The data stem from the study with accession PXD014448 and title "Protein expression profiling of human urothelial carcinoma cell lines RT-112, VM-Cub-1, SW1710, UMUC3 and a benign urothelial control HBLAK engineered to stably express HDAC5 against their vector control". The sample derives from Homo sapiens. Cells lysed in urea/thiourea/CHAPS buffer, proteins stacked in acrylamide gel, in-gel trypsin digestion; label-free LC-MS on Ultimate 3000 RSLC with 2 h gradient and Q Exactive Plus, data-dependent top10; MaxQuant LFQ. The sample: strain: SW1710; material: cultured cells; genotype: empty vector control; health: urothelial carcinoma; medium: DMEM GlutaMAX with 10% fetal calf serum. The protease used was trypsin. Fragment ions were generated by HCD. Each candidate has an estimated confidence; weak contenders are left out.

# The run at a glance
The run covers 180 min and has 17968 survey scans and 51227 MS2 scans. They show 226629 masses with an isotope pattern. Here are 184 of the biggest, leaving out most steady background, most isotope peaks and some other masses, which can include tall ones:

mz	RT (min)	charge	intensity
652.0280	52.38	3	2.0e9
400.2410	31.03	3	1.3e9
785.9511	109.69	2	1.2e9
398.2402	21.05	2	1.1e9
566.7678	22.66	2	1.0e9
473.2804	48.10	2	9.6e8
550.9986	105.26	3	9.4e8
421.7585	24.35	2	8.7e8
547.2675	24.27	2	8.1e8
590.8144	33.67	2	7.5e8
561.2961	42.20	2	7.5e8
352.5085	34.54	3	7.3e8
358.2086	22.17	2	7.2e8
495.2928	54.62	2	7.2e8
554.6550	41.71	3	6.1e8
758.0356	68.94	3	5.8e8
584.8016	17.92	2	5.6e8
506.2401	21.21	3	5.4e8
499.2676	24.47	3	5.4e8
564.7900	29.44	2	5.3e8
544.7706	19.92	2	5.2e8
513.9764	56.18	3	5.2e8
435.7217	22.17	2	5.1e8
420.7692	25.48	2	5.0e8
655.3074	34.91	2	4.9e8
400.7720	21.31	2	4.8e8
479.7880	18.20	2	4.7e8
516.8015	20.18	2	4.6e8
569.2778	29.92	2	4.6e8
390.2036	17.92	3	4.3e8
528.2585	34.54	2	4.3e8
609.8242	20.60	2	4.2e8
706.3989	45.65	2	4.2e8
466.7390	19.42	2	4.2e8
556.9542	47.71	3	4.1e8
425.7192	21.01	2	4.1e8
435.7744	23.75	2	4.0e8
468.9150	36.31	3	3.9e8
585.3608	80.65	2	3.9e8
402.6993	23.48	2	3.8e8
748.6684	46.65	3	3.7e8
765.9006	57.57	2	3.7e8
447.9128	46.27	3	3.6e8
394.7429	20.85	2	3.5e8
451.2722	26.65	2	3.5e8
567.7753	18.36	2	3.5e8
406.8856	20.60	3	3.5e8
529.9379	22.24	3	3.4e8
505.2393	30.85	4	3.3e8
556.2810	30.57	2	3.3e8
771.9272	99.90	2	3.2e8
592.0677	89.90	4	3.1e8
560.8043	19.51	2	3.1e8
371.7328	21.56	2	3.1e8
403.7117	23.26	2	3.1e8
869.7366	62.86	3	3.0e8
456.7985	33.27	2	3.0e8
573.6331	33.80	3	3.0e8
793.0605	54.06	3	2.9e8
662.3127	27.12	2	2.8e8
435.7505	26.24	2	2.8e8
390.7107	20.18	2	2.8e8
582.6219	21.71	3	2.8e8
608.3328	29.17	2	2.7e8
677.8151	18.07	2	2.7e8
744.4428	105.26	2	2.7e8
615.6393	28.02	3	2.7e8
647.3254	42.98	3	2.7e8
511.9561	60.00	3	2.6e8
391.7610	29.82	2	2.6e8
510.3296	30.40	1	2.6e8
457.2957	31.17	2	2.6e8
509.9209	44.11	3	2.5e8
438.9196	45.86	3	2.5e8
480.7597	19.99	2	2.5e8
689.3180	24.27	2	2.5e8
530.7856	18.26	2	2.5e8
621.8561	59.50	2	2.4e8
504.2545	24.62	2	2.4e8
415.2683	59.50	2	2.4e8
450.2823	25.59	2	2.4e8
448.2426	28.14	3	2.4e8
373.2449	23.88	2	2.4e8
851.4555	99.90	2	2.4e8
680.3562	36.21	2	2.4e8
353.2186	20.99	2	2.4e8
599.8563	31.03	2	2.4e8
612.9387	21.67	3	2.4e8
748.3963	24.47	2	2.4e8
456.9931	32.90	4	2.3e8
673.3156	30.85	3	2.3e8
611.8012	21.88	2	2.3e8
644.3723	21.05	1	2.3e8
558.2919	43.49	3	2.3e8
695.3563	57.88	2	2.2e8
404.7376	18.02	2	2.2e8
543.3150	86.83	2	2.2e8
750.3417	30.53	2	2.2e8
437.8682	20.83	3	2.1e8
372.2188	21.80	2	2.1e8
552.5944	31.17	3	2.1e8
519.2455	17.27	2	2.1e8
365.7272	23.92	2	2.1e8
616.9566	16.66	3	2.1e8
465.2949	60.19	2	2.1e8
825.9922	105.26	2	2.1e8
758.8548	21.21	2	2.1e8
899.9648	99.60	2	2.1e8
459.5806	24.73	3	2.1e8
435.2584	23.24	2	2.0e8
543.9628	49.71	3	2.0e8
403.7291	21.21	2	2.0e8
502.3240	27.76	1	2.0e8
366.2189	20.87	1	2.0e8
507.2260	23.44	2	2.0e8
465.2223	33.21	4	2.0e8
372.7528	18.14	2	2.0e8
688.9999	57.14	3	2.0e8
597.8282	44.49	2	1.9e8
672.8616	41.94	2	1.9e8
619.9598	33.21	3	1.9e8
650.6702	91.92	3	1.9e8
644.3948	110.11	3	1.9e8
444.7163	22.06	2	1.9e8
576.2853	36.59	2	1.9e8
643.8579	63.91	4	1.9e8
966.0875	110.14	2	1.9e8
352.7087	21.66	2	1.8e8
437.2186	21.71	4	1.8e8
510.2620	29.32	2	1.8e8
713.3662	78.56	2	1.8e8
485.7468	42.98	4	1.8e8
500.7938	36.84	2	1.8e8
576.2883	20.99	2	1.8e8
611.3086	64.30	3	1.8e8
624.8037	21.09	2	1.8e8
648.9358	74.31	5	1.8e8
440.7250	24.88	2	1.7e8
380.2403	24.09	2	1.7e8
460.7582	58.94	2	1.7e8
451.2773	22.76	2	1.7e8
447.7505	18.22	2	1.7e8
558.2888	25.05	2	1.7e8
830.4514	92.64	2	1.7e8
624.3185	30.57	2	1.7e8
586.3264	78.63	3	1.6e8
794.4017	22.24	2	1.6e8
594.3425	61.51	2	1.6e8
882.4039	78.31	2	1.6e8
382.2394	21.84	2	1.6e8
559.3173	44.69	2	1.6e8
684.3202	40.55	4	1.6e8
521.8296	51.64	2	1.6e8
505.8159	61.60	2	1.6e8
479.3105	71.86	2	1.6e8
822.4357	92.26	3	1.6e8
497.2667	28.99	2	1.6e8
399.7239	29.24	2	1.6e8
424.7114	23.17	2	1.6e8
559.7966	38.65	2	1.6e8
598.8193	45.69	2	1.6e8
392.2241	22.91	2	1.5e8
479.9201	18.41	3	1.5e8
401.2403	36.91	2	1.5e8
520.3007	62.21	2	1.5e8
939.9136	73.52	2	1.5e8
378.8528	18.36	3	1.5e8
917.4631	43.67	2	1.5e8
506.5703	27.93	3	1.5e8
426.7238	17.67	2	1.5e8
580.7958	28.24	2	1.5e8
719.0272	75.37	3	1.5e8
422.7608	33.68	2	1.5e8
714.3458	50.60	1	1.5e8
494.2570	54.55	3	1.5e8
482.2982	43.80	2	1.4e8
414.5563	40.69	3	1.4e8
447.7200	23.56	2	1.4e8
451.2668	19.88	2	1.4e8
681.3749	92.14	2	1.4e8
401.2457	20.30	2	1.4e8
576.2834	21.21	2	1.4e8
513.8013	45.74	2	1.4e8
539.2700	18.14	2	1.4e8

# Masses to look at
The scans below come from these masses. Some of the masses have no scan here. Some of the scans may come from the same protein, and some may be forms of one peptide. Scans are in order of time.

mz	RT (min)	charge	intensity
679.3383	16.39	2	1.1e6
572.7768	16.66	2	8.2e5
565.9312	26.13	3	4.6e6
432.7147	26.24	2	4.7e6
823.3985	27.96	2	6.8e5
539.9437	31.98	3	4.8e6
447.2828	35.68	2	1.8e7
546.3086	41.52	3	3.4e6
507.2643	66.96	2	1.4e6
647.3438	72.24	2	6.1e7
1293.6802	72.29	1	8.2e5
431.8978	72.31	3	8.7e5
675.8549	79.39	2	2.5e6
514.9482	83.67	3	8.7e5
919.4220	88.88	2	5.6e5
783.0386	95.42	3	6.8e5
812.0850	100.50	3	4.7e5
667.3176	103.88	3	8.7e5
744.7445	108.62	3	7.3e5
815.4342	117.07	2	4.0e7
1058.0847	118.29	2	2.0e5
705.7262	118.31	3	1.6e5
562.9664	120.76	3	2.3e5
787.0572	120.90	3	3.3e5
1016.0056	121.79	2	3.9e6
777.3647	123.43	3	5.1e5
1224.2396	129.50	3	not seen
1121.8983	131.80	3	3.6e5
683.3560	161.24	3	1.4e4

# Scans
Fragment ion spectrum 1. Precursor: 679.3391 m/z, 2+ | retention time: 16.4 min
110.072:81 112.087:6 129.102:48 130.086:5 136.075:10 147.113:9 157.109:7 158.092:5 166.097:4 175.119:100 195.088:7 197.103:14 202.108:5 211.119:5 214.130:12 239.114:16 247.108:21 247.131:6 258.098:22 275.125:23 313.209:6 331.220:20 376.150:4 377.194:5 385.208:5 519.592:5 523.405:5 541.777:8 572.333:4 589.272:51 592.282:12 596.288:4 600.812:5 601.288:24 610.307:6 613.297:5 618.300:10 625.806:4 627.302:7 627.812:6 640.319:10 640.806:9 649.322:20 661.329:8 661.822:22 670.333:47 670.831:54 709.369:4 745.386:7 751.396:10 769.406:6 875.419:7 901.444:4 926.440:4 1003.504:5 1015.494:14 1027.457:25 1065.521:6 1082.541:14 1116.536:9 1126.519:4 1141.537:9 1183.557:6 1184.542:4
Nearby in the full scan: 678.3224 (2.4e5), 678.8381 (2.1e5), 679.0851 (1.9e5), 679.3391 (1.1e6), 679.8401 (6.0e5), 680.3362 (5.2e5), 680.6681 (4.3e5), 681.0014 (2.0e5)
Potential peptides:
1. GRYPDHSVDRR: good
From: Scaffold attachment factor B1 (SAFB, Q15424)
Assignments:
175.119: y1
331.220: y2
769.406: y6
385.208: y6(2+)
214.130: b2
377.194: b3
589.272: b5
1027.457: b9
1183.557: b10
592.282: b10(2+)
157.109: y1-H2O
158.092: y1-NH3
313.209: y2-H2O
751.396: y6-H2O
197.103: b2-NH3
670.333: p-H2O(2+)
670.831: p-NH3(2+)
376.150: YPD internal
110.072: immonium H
112.087: immonium R-NH3
136.075: immonium Y

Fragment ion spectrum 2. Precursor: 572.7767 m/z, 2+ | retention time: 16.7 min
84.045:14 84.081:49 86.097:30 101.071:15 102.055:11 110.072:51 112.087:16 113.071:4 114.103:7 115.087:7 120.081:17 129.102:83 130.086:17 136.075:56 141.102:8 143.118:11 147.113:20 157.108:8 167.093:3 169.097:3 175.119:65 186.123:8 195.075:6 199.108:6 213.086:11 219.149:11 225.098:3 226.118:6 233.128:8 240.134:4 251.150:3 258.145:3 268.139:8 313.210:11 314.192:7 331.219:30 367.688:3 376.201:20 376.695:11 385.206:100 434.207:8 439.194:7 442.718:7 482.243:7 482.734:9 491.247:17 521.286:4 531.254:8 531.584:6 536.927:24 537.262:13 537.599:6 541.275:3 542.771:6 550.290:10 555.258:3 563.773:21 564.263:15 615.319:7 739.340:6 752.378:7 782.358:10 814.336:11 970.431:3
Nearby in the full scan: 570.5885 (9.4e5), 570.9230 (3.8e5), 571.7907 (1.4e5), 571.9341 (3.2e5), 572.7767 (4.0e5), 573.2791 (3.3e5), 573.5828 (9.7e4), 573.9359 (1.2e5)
Relative to scan 1, this peptide measures about 213.12 Da lighter. Recurring here: that scan's y1, y2 and y6(2+). Shifted by that mass: that scan's b9 to 814.336 (b7 here), b10 to 970.431 (b8 here).
Potential peptides:
1. YPDHSVDRR: firm
From: Scaffold attachment factor B1 (SAFB, Q15424)
Assignments:
175.119: y1
331.219: y2
385.206: y6(2+)
442.718: y7(2+)
491.247: y8(2+)
814.336: b7
970.431: b8
157.108: y1-H2O
313.210: y2-H2O
314.192: y2-NH3
615.319: y5-NH3
752.378: y6-NH3
376.201: y6-H2O(2+)
376.695: y6-NH3(2+)
434.207: y7-NH3(2+)
482.243: y8-H2O(2+)
482.734: y8-NH3(2+)
233.128: a2
563.773: p-H2O(2+)
564.263: p-NH3(2+)
213.086: PD internal
225.098: HS internal
439.194: DHSV internal
110.072: immonium H
112.087: immonium R-NH3
136.075: immonium Y

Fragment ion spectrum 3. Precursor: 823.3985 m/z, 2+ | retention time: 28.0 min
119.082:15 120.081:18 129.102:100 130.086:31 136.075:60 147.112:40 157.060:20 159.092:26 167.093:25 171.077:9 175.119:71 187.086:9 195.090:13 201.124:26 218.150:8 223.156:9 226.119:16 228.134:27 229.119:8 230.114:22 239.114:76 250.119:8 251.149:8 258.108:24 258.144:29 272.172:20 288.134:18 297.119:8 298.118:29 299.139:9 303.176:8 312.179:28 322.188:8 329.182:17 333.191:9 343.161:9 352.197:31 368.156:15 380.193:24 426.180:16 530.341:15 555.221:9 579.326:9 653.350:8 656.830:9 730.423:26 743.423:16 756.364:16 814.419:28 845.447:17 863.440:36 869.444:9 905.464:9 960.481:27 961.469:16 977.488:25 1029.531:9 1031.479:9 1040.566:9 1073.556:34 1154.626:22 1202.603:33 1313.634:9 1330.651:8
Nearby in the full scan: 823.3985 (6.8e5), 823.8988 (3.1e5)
Potential peptides:
1. EWQELDDAEKVQR: firm
From: 26S proteasome non-ATPase regulatory subunit 2 (PSMD2, Q13200)
Assignments:
175.119: y1
303.176: y2
530.341: y4
730.423: y6
845.447: y7
960.481: y8
1073.556: y9
1202.603: y10
1330.651: y11
1313.634: y11-NH3
656.830: y11-H2O(2+)
298.118: b2-H2O
426.180: b3-H2O
555.221: b4-H2O
288.134: a2
329.182: AEK internal
159.092: immonium W

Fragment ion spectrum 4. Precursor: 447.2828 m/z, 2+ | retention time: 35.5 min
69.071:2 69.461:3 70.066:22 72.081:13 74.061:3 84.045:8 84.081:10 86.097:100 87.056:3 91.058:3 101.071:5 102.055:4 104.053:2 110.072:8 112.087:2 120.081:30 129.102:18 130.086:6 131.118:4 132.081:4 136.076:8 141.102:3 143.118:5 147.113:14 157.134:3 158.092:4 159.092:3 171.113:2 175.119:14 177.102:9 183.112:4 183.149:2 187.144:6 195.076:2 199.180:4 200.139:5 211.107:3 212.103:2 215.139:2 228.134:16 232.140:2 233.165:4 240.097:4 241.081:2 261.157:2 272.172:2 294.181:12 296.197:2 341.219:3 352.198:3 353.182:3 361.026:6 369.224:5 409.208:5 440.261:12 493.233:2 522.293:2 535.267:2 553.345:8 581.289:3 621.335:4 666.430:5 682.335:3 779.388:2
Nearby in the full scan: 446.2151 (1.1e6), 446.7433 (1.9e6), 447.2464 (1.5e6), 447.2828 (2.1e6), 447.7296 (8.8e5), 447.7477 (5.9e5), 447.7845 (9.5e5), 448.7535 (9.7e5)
Potential peptides:
1. INLIAPPR: firm
From: Eukaryotic translation initiation factor 2 subunit 1 (EIF2S1, P05198)
Assignments:
175.119: y1
272.172: y2
369.224: y3
440.261: y4
553.345: y5
666.430: y6
228.134: b2
341.219: b3
158.092: y1-NH3
352.198: y3-NH3
211.107: b2-NH3
200.139: a2
70.066: immonium P
86.097: immonium L/I
87.056: immonium N
112.087: immonium R-NH3

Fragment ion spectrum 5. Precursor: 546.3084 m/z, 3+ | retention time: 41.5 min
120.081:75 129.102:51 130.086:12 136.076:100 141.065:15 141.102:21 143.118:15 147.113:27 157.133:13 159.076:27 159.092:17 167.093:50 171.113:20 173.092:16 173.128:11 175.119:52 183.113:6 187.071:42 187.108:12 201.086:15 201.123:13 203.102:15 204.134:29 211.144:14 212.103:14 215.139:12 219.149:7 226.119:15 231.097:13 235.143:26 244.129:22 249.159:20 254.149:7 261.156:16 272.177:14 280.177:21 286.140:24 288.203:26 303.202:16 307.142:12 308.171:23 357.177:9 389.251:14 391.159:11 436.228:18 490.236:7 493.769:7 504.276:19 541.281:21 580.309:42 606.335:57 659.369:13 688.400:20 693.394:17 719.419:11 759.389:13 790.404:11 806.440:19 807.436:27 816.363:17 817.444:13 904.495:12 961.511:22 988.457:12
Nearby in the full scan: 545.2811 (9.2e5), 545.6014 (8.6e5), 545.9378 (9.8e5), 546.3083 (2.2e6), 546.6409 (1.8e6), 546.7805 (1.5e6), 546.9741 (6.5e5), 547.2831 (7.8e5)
Potential peptides:
1. [Carbamidomethyl]-HLAGLGLTEAIDKNK: tentative
2. H[Carbamidomethyl]LAGLGLTEAIDKNK: speculative
From: Serpin H1 (SERPINH1, P50454), if the peptide is right
Assignments (first sequence):
147.113: y1
261.156: y2
389.251: y3
504.276: y4
688.400: y6
817.444: y7
308.171: b2
436.228: b4
606.335: b6
719.419: b7
129.102: y1-H2O
130.086: y1-NH3
244.129: y2-NH3
167.093: a1
280.177: a2

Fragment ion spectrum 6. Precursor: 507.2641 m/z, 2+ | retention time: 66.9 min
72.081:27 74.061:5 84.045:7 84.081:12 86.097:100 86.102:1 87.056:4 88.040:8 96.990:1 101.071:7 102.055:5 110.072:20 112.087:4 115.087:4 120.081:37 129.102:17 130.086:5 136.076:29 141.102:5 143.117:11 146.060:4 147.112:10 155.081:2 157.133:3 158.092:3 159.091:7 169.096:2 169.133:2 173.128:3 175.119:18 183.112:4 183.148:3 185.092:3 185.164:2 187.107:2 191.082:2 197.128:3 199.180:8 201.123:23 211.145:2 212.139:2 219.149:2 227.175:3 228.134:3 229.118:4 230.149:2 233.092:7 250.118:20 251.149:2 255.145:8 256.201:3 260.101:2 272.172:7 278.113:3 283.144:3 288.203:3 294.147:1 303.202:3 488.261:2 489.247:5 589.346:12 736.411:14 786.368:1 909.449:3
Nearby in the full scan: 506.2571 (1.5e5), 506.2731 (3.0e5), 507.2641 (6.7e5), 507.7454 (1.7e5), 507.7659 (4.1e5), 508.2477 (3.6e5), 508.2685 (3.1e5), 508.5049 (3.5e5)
Potential peptides:
1. NYFGLFPR: firm
From: RelA-associated inhibitor (PPP1R13L, Q8WUF5)
Assignments:
175.119: y1
272.172: y2
589.346: y5
736.411: y6
278.113: b2
158.092: y1-NH3
255.145: y2-NH3
260.101: b2-H2O
87.056: a1
250.118: a2
86.097: immonium L/I
112.087: immonium R-NH3
120.081: immonium F
136.076: immonium Y

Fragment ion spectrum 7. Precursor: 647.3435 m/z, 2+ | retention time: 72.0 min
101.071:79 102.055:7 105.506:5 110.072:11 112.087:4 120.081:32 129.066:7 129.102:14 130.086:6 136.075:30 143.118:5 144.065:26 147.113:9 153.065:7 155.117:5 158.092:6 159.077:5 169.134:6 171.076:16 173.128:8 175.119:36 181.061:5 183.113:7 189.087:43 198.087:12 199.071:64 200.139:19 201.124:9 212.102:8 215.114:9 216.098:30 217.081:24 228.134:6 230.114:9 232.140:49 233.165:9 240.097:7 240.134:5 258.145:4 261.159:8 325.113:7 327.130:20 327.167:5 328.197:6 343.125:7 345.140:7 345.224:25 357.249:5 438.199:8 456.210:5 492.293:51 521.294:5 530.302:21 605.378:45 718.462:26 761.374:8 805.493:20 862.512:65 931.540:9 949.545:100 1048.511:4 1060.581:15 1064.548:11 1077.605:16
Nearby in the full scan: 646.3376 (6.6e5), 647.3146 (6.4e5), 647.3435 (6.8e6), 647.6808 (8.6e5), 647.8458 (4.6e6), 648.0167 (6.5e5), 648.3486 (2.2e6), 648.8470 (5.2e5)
Potential peptides:
1. DTQSGSLLFIGR: firm
From: Serpin H1 (SERPINH1, P50454)
Assignments:
175.119: y1
232.140: y2
345.224: y3
492.293: y4
605.378: y5
718.462: y6
805.493: y7
862.512: y8
949.545: y9
1077.605: y10
217.081: b2
345.140: b3
158.092: y1-NH3
215.114: y2-NH3
328.197: y3-NH3
931.540: y9-H2O
1060.581: y10-NH3
530.302: y10-H2O(2+)
199.071: b2-H2O
327.130: b3-H2O
189.087: a2
173.128: SL-CO internal
183.113: SL-H2O internal
198.087: QS-H2O internal
201.124: SL internal
212.102: TQ-H2O internal
216.098: QS internal
230.114: TQ internal
233.165: LF-CO internal
240.134: GSL-H2O internal
258.145: GSL internal
261.159: LF internal
101.071: immonium Q
112.087: immonium R-NH3
120.081: immonium F

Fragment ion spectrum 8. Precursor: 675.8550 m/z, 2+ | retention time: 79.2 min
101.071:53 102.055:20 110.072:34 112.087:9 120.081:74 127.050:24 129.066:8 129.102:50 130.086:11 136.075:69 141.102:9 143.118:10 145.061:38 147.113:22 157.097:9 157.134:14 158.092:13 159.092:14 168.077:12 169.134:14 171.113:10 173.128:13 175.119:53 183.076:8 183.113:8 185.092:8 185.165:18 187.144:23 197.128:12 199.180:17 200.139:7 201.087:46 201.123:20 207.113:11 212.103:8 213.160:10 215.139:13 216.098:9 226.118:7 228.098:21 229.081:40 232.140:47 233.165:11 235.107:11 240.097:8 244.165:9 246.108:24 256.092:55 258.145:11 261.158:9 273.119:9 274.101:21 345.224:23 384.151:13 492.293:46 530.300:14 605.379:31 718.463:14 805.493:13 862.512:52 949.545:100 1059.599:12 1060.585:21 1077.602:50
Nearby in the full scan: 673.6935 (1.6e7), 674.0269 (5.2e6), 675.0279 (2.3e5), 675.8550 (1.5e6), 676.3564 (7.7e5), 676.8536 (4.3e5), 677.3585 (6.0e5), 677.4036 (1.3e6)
Against scan 7, the neutral mass is about 57.02 Da heavier. Recurring here: that scan's y3, y4, y5, y6, y7, y8, y9 and y10. Shifted by that mass: scan 7's b2 to 274.101.
Potential peptides:
1. [Carbamidomethyl]-DTQSGSLLFIGR: fair
From: Serpin H1 (SERPINH1, P50454), if the peptide is right
Assignments:
175.119: y1
232.140: y2
345.224: y3
492.293: y4
605.379: y5
718.463: y6
805.493: y7
862.512: y8
949.545: y9
1077.602: y10
274.101: b2
158.092: y1-NH3
1059.599: y10-H2O
1060.585: y10-NH3
530.300: y10-H2O(2+)
256.092: b2-H2O
384.151: b3-H2O
145.061: a1
246.108: a2
143.118: IG-CO internal
171.113: IG internal
173.128: SL-CO internal
183.113: SL-H2O internal
201.123: SL internal
216.098: QS internal
233.165: LF-CO internal
258.145: GSL internal
261.158: LF internal
273.119: QSG internal
101.071: immonium Q
112.087: immonium R-NH3
120.081: immonium F

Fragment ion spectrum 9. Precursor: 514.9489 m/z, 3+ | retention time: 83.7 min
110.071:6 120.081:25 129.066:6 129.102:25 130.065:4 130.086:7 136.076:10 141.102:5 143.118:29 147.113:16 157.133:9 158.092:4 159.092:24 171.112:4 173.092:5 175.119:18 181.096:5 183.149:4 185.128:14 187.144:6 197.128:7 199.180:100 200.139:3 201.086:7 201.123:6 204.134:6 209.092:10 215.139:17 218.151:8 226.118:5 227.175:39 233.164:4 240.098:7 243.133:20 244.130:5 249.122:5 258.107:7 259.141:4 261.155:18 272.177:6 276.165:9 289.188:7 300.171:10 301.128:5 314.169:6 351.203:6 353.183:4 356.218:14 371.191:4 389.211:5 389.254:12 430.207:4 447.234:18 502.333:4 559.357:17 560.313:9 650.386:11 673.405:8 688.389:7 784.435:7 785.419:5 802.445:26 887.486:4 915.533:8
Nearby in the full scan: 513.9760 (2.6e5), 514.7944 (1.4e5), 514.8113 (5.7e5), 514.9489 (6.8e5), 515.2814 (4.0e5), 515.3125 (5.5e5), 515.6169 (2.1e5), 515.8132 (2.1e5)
Potential peptides:
1. EQLWLANEGLITR: firm
From: Ras GTPase-activating-like protein IQGAP1 (IQGAP1, P46940)
Assignments:
175.119: y1
276.165: y2
389.254: y3
502.333: y4
559.357: y5
688.389: y6
802.445: y7
258.107: b2
371.191: b3
158.092: y1-NH3
259.141: y2-NH3
784.435: y7-H2O
785.419: y7-NH3
240.098: b2-H2O
353.183: b3-H2O
159.092: immonium W

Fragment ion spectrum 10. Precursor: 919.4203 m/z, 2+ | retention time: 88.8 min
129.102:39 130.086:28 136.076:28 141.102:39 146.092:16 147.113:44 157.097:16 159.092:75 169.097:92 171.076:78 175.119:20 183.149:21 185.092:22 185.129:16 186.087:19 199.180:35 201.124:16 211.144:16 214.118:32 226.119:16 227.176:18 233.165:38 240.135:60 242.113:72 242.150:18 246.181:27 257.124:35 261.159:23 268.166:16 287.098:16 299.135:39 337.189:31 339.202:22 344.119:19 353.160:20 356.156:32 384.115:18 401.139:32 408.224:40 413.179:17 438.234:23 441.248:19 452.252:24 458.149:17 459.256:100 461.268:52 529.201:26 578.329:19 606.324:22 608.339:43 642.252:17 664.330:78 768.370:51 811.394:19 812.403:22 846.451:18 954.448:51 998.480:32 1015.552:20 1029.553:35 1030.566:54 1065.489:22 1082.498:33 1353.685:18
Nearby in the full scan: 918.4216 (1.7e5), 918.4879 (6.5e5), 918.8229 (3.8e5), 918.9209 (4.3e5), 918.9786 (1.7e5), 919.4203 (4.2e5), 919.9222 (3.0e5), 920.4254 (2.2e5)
Potential peptides: no peptide assigned

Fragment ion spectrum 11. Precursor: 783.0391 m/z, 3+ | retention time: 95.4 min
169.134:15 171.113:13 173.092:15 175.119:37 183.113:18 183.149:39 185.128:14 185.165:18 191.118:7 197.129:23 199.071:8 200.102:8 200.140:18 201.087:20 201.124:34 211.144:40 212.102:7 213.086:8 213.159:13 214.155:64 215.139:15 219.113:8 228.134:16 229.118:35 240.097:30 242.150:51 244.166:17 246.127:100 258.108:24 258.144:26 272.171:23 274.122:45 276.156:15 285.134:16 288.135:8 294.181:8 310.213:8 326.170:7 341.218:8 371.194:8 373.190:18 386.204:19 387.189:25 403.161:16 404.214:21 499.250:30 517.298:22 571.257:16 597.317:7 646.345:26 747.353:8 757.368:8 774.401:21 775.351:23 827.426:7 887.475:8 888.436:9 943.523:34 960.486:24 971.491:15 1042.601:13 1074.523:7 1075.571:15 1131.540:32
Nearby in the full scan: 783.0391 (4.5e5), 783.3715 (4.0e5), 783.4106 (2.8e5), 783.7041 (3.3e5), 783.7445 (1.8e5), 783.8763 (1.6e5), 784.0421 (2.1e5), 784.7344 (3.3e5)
Potential peptides:
1. C[Carbamidomethyl]IVSEWIAEQGNWQEIQEK: firm
From: Prostaglandin F2 receptor negative regulator (PTGFRN, Q9P2B2)
Assignments:
276.156: y2
404.214: y3
517.298: y4
646.345: y5
774.401: y6
960.486: y7
1074.523: y8
1131.540: y9
274.122: b2
373.190: b3
775.351: b6
888.436: b7
258.144: y2-H2O
386.204: y3-H2O
387.189: y3-NH3
757.368: y6-NH3
571.257: b5-H2O
246.127: a2
747.353: a6
371.194: QEI internal
403.161: SEW internal
499.250: QEIQ internal

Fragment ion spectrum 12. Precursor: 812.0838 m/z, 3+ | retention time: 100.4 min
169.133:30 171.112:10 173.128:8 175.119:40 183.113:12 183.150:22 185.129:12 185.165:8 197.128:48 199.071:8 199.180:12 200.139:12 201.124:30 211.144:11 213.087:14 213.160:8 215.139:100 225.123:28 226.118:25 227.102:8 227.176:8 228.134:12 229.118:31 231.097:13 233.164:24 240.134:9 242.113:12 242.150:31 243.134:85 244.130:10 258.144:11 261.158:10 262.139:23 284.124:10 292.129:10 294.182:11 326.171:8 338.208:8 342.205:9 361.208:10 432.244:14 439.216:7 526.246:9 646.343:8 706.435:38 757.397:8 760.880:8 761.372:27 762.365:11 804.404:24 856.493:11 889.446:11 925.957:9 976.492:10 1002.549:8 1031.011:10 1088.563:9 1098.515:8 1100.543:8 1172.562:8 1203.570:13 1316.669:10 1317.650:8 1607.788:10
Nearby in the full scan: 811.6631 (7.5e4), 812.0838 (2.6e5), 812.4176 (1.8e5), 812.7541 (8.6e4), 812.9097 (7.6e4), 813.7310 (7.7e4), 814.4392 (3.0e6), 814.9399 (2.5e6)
Potential peptides:
1. ELLQTELSGFLDAQKDVDAVDK: firm
From: Protein S100-A1 (S100A1, P23297)
Assignments:
262.139: y2
361.208: y3
432.244: y4
646.343: y6
761.372: y7
889.446: y8
1088.563: y10
1203.570: y11
1316.669: y12
760.880: y14(2+)
1607.788: y15
804.404: y15(2+)
243.134: b2
244.130: y2-H2O
1031.011: y19-H2O(2+)
225.123: b2-H2O
338.208: b3-H2O
1100.543: b10-H2O
215.139: a2
240.134: LSG-H2O internal
258.144: LSG internal
292.129: SGF internal

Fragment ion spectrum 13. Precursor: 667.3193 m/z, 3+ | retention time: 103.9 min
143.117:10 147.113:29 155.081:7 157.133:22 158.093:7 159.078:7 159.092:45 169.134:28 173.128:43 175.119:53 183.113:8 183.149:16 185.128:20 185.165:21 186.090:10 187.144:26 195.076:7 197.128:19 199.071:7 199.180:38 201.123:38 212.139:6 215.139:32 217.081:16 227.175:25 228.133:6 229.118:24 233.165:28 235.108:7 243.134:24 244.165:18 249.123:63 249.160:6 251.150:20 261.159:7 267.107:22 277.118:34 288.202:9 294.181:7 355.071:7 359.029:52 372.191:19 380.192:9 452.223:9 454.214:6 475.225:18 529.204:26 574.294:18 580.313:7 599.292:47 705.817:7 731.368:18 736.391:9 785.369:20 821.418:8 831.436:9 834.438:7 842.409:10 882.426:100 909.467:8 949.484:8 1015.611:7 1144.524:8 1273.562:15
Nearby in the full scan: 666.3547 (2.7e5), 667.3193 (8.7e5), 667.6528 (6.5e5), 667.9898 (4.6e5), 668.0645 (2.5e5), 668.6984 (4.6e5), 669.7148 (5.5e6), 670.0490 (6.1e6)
Potential peptides:
1. FESIIHEFDPWFNYR: firm
From: Dolichyl-diphosphooligosaccharide--protein glycosyltransferase subunit STT3B (STT3B, Q8TCJ2)
Assignments:
175.119: y1
452.223: y3
599.292: y4
785.369: y5
882.426: y6
1144.524: y8
1273.562: y9
705.817: y10(2+)
277.118: b2
158.093: y1-NH3
249.123: a2
380.192: IHE internal
529.204: HEFD internal
159.092: immonium W

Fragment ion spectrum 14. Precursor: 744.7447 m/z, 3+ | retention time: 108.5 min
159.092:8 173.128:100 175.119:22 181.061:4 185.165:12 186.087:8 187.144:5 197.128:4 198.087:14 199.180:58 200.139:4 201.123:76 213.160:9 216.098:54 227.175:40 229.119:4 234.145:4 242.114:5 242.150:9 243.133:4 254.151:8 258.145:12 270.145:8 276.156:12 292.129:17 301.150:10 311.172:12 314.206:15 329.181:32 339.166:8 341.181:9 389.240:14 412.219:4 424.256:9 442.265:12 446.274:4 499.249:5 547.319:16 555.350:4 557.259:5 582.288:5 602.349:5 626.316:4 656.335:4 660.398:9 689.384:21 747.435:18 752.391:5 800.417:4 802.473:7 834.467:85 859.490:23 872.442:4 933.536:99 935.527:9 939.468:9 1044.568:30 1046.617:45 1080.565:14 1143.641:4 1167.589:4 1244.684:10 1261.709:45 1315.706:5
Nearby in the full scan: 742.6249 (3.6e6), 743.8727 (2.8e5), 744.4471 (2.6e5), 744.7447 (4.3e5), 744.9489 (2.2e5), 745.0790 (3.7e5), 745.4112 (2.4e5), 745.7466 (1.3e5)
Potential peptides:
1. SILSSASATVATVGQGISNVIEK: firm
From: Protein FAM114A2 (FAM114A2, Q9NRY5)
Assignments:
276.156: y2
389.240: y3
602.349: y5
689.384: y6
802.473: y7
859.490: y8
1044.568: y10
1143.641: y11
1244.684: y12
201.123: b2
314.206: b3
258.145: y2-H2O
800.417: b9-H2O
173.128: a2
301.150: SNV internal
329.181: ATVG internal

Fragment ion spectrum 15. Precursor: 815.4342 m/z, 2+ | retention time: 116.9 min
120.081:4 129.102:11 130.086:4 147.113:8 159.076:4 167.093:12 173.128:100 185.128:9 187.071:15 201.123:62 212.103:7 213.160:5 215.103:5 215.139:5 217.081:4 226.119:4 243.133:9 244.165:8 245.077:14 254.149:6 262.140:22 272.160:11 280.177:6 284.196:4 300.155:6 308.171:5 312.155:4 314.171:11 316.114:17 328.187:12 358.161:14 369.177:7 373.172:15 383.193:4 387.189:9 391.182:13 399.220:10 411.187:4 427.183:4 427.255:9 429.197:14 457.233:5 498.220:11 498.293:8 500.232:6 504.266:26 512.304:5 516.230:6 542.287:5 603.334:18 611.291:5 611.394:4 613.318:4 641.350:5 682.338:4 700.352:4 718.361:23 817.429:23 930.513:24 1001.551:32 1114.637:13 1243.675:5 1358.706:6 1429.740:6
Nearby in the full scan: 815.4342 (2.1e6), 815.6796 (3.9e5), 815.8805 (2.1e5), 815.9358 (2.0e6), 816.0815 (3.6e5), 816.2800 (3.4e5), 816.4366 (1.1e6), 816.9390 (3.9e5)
Potential peptides:
1. SLADELALVDVLEDK: firm
From: L-lactate dehydrogenase B chain (LDHB, P07195)
Assignments:
147.113: y1
262.140: y2
391.182: y3
504.266: y4
603.334: y5
718.361: y6
817.429: y7
930.513: y8
1001.551: y9
1114.637: y10
1243.675: y11
1358.706: y12
1429.740: y13
201.123: b2
272.160: b3
387.189: b4
516.230: b5
700.352: b7
129.102: y1-H2O
130.086: y1-NH3
373.172: y3-H2O
254.149: b3-H2O
369.177: b4-H2O
498.220: b5-H2O
682.338: b7-H2O
173.128: a2
244.165: a3
159.076: AD-CO internal
185.128: LA internal
187.071: AD internal
213.160: LV internal
215.103: VD internal
215.139: EL-CO internal
217.081: DE-CO internal
243.133: EL internal
245.077: DE internal
284.196: ALV internal
300.155: LAD internal
314.171: ELA internal
316.114: ADE internal
328.187: LVD internal
358.161: DEL internal
427.255: ELAL internal
429.197: LADE internal

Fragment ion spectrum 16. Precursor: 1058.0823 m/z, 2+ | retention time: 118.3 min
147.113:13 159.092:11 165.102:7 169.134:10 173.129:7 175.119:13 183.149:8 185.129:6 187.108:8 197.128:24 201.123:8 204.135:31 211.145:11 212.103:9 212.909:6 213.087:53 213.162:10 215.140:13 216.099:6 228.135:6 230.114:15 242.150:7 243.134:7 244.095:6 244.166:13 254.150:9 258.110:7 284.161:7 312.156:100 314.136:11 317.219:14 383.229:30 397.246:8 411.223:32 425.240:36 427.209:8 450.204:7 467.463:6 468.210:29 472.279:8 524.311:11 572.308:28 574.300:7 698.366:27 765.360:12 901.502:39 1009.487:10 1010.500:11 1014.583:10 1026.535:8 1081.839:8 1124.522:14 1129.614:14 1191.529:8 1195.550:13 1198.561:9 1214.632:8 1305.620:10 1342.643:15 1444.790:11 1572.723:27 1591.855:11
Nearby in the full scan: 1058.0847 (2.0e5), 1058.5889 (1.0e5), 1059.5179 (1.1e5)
Potential peptides:
1. VPDVLFTTIDLPTDATVIGK: firm
From: C2 domain-containing protein 5 (C2CD5, Q86YS7)
Assignments:
147.113: y1
204.135: y2
317.219: y3
901.502: y9
1014.583: y10
1129.614: y11
1444.790: y14
1591.855: y15
197.128: b2
312.156: b3
411.223: b4
524.311: b5
187.108: y2-NH3
169.134: a2
284.161: a3
383.229: a4
314.136: PTD internal
425.240: PDVL internal
572.308: PDVLF internal
Probably mixed in: AGTLSITEFADMLSGNAGGFR/2 at m/z 1058.01, with y1 175.119, b3 230.114, y8 765.360, y10 1009.487, y11 1124.522, y12 1195.550

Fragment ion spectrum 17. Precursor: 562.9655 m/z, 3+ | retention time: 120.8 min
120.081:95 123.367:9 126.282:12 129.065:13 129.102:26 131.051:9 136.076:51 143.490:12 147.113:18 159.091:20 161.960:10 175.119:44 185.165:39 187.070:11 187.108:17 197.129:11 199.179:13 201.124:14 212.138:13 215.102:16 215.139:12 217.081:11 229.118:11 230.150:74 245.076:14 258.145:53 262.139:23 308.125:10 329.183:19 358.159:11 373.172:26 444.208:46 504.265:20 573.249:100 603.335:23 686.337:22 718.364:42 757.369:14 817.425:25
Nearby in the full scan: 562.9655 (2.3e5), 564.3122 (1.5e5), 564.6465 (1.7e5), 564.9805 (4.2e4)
Compared with scan 15, the neutral mass is about 57.02 Da heavier. The peaks in common include that scan's y1, y2, y4, y5, y6 and y7. Moved by the same mass: that scan's b2 to 258.145, b3 to 329.183, b4 to 444.208, b5 to 573.249, b7 to 757.369.
Potential peptides:
1. [Carbamidomethyl]-SLADELALVDVLEDK: fair
From: L-lactate dehydrogenase B chain (LDHB, P07195), if the peptide is right
Assignments:
147.113: y1
262.139: y2
504.265: y4
603.335: y5
718.364: y6
817.425: y7
258.145: b2
329.183: b3
444.208: b4
573.249: b5
686.337: b6
757.369: b7
129.102: y1-H2O
373.172: y3-H2O
230.150: a2
187.070: AD internal
187.108: VD-CO internal
215.102: VD internal
217.081: DE-CO internal
245.076: DE internal
358.159: DEL internal

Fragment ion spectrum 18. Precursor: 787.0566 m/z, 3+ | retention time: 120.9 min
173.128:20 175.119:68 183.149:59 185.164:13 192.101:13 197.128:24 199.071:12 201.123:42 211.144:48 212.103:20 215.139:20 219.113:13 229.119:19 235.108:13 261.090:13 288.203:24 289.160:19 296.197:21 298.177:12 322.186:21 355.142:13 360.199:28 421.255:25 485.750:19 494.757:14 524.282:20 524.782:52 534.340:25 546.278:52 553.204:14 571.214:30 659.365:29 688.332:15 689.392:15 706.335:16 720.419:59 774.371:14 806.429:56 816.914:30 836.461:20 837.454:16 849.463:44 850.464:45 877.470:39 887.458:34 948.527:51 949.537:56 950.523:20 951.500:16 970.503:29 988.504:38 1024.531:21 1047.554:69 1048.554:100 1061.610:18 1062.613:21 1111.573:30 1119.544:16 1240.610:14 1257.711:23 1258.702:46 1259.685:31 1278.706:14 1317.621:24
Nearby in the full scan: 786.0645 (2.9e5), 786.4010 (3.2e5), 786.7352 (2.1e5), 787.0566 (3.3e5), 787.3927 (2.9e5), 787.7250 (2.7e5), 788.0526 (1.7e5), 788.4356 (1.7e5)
Potential peptides:
1. [Carbamidomethyl]-DRLSASSLTMESFAFLWAGGR: speculative
From: Heterogeneous nuclear ribonucleoprotein U (HNRNPU, Q00839), if the peptide is right
Assignments:
175.119: y1
289.160: y3
360.199: y4
546.278: y5
659.365: y6
806.429: y7
877.470: y8
1024.531: y9
1111.573: y10
1240.610: y11
774.371: b7
887.458: b8
988.504: b9
494.757: b9(2+)
1119.544: b10
970.503: b9-H2O
485.750: b9-H2O(2+)
1317.621: b12-H2O

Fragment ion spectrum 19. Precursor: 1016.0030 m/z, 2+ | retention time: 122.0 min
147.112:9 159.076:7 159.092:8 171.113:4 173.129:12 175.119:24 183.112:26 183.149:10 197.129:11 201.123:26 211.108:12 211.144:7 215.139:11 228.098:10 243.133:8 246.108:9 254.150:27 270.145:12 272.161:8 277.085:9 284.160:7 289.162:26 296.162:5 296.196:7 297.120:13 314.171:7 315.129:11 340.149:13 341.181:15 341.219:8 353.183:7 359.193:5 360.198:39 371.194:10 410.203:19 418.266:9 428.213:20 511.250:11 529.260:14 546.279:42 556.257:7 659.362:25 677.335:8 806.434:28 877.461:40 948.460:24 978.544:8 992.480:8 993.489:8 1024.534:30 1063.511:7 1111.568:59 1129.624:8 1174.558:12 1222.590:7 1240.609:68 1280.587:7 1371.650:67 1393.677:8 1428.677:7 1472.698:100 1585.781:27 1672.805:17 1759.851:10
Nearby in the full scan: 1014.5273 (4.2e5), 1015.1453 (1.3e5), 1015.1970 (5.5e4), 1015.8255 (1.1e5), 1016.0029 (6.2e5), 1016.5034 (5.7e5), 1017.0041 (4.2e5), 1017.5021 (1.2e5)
Potential peptides:
1. LSASSLTMESFAFLWAGGR: firm
From: Heterogeneous nuclear ribonucleoprotein U (HNRNPU, Q00839)
Assignments:
175.119: y1
289.162: y3
360.198: y4
546.279: y5
659.362: y6
806.434: y7
877.461: y8
1024.534: y9
1111.568: y10
1240.609: y11
1371.650: y12
1472.698: y13
1585.781: y14
1672.805: y15
1759.851: y16
201.123: b2
272.161: b3
359.193: b4
1222.590: y11-H2O
183.112: b2-H2O
254.150: b3-H2O
341.181: b4-H2O
428.213: b5-H2O
173.129: a2
159.076: SA internal
197.129: LT-H2O internal
215.139: LT internal
228.098: SAS-H2O internal
246.108: SAS internal
159.092: immonium W

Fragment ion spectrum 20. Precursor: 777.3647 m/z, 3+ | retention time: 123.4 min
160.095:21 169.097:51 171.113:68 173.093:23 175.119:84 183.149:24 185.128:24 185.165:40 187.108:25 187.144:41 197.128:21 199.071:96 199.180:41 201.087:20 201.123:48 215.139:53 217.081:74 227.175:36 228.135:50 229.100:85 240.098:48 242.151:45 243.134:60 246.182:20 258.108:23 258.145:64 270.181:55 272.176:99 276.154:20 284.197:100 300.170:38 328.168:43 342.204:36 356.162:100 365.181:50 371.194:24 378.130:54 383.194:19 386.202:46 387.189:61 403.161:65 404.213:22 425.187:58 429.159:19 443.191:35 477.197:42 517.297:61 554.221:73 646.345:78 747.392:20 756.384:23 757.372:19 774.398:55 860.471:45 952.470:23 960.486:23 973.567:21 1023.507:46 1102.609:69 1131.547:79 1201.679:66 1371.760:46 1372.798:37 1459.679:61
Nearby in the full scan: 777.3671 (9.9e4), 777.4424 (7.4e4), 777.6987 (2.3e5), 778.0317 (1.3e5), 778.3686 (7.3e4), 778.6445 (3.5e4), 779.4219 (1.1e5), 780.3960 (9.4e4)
Against scan 11, this peptide measures about 17.02 Da lighter. Shared peaks include that scan's y2, y3, y4, y5, y6, y7 and y9. Moved by the same mass: that scan's b3 to 356.162.
Potential peptides:
1. C[Pyro-carbamidomethyl]IVSEWIAEQGNWQEIQEK: fair
From: Prostaglandin F2 receptor negative regulator (PTGFRN, Q9P2B2), if the peptide is right
Assignments:
276.154: y2
404.213: y3
517.297: y4
646.345: y5
774.398: y6
960.486: y7
1131.547: y9
1459.679: y12
356.162: b3
443.191: b4
258.145: y2-H2O
386.202: y3-H2O
387.189: y3-NH3
756.384: y6-H2O
757.372: y6-NH3
425.187: b4-H2O
554.221: b5-H2O
229.100: a2
328.168: a3
371.194: QEI internal
403.161: SEW internal

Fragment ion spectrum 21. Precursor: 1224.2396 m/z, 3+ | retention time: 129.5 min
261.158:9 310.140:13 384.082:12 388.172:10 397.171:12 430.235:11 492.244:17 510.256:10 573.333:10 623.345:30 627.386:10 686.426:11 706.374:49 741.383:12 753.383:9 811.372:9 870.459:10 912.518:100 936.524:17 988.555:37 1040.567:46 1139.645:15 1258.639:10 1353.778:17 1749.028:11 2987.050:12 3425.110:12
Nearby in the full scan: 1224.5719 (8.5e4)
Potential peptides:
1. NTDDDDDDC[Carbamidomethyl]GTIDELPPDSLITLVQPELPTLSR selected as M+1: tentative
From: HEAT repeat-containing protein 5B (HEATR5B, Q9P2D3), if the peptide is right
Assignments:
573.333: y5
686.426: y6
912.518: y8
1040.567: y9
1139.645: y10
1353.778: y12
988.555: y18(2+)
310.140: PPD internal
397.171: PPDS internal
510.256: PPDSL internal
623.345: PPDSLI internal

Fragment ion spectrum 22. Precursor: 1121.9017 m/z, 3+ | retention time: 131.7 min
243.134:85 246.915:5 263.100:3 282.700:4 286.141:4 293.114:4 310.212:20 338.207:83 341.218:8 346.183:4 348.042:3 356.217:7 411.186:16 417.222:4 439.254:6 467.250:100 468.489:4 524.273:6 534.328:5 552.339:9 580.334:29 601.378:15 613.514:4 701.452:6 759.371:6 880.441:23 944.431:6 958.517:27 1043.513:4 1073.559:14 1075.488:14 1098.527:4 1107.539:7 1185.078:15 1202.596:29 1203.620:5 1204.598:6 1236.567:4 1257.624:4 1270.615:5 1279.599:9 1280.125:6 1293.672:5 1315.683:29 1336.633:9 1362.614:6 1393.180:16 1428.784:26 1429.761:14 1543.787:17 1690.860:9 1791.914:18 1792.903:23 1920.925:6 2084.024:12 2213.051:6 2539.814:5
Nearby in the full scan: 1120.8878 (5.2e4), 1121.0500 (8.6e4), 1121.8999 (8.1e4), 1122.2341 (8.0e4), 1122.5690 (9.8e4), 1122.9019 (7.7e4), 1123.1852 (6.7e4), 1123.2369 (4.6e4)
Potential peptides:
1. [Gln->pyro-Glu]-QILEILNSTGVEYETFDILEDEEVRQGLK: firm
From: Glutaredoxin-3 (GLRX3, O76003)
Assignments:
601.378: y5
1073.559: y9
1202.596: y10
1315.683: y11
1428.784: y12
1543.787: y13
1690.860: y14
1791.914: y15
2084.024: y17
2213.051: y18
1185.078: y20(2+)
338.207: b3
467.250: b4
580.334: b5
1098.527: y18-NH3(2+)
1270.615: y22-NH3(2+)
310.212: a3
439.254: a4
552.339: a5
243.134: LE internal
263.100: FD internal
286.141: GVE internal
293.114: EY internal
341.218: ILN internal
356.217: ILE internal
1792.903: y15 13C

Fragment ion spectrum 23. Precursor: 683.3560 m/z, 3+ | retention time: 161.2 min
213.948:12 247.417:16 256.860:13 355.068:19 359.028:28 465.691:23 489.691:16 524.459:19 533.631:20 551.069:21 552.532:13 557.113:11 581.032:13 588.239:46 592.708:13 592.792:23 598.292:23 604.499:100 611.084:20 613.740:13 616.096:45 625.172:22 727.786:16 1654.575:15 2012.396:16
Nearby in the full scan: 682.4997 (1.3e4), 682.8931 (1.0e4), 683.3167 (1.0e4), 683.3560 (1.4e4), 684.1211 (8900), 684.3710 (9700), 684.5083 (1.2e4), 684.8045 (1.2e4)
Potential peptides: no peptide assigned

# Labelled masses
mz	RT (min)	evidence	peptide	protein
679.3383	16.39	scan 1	GRYPDHSVDRR	SAFB
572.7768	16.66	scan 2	YPDHSVDRR	SAFB
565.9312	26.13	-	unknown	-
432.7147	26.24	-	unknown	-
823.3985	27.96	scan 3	EWQELDDAEKVQR	PSMD2
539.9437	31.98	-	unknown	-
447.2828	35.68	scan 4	INLIAPPR	EIF2S1
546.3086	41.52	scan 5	[Carbamidomethyl]-HLAGLGLTEAIDKNK (uncertain)	SERPINH1, if the peptide is right
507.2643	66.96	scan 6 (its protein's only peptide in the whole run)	NYFGLFPR	PPP1R13L (rests on one peptide)
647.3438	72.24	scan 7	DTQSGSLLFIGR	SERPINH1
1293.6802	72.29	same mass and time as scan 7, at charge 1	DTQSGSLLFIGR	SERPINH1
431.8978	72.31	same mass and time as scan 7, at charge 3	DTQSGSLLFIGR	SERPINH1
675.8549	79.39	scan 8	[Carbamidomethyl]-DTQSGSLLFIGR (uncertain)	SERPINH1, if the peptide is right
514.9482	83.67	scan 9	EQLWLANEGLITR	IQGAP1
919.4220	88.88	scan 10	unknown	-
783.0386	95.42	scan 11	C[Carbamidomethyl]IVSEWIAEQGNWQEIQEK	PTGFRN
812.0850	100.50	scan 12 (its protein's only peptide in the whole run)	ELLQTELSGFLDAQKDVDAVDK	S100A1 (rests on one peptide)
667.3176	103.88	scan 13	FESIIHEFDPWFNYR	STT3B
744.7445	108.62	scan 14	SILSSASATVATVGQGISNVIEK	FAM114A2
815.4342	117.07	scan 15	SLADELALVDVLEDK	LDHB
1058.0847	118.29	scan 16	VPDVLFTTIDLPTDATVIGK	C2CD5
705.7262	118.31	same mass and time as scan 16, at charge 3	VPDVLFTTIDLPTDATVIGK	C2CD5
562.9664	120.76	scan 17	[Carbamidomethyl]-SLADELALVDVLEDK (uncertain)	LDHB, if the peptide is right
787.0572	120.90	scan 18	[Carbamidomethyl]-DRLSASSLTMESFAFLWAGGR (only a guess)	HNRNPU, if the peptide is right
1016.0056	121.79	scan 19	LSASSLTMESFAFLWAGGR	HNRNPU
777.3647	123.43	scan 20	C[Pyro-carbamidomethyl]IVSEWIAEQGNWQEIQEK (uncertain)	PTGFRN, if the peptide is right
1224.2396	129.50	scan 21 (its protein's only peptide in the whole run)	NTDDDDDDC[Carbamidomethyl]GTIDELPPDSLITLVQPELPTLSR selected as M+1 (uncertain)	HEATR5B, if the peptide is right (rests on one peptide)
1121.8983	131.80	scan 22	[Gln->pyro-Glu]-QILEILNSTGVEYETFDILEDEEVRQGLK	GLRX3
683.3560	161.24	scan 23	unknown	-

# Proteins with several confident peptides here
- Scans 1 and 2: 2 peptides of Scaffold attachment factor B1 (SAFB, Q15424). These scans cover residues 755-765 of its 915 residues.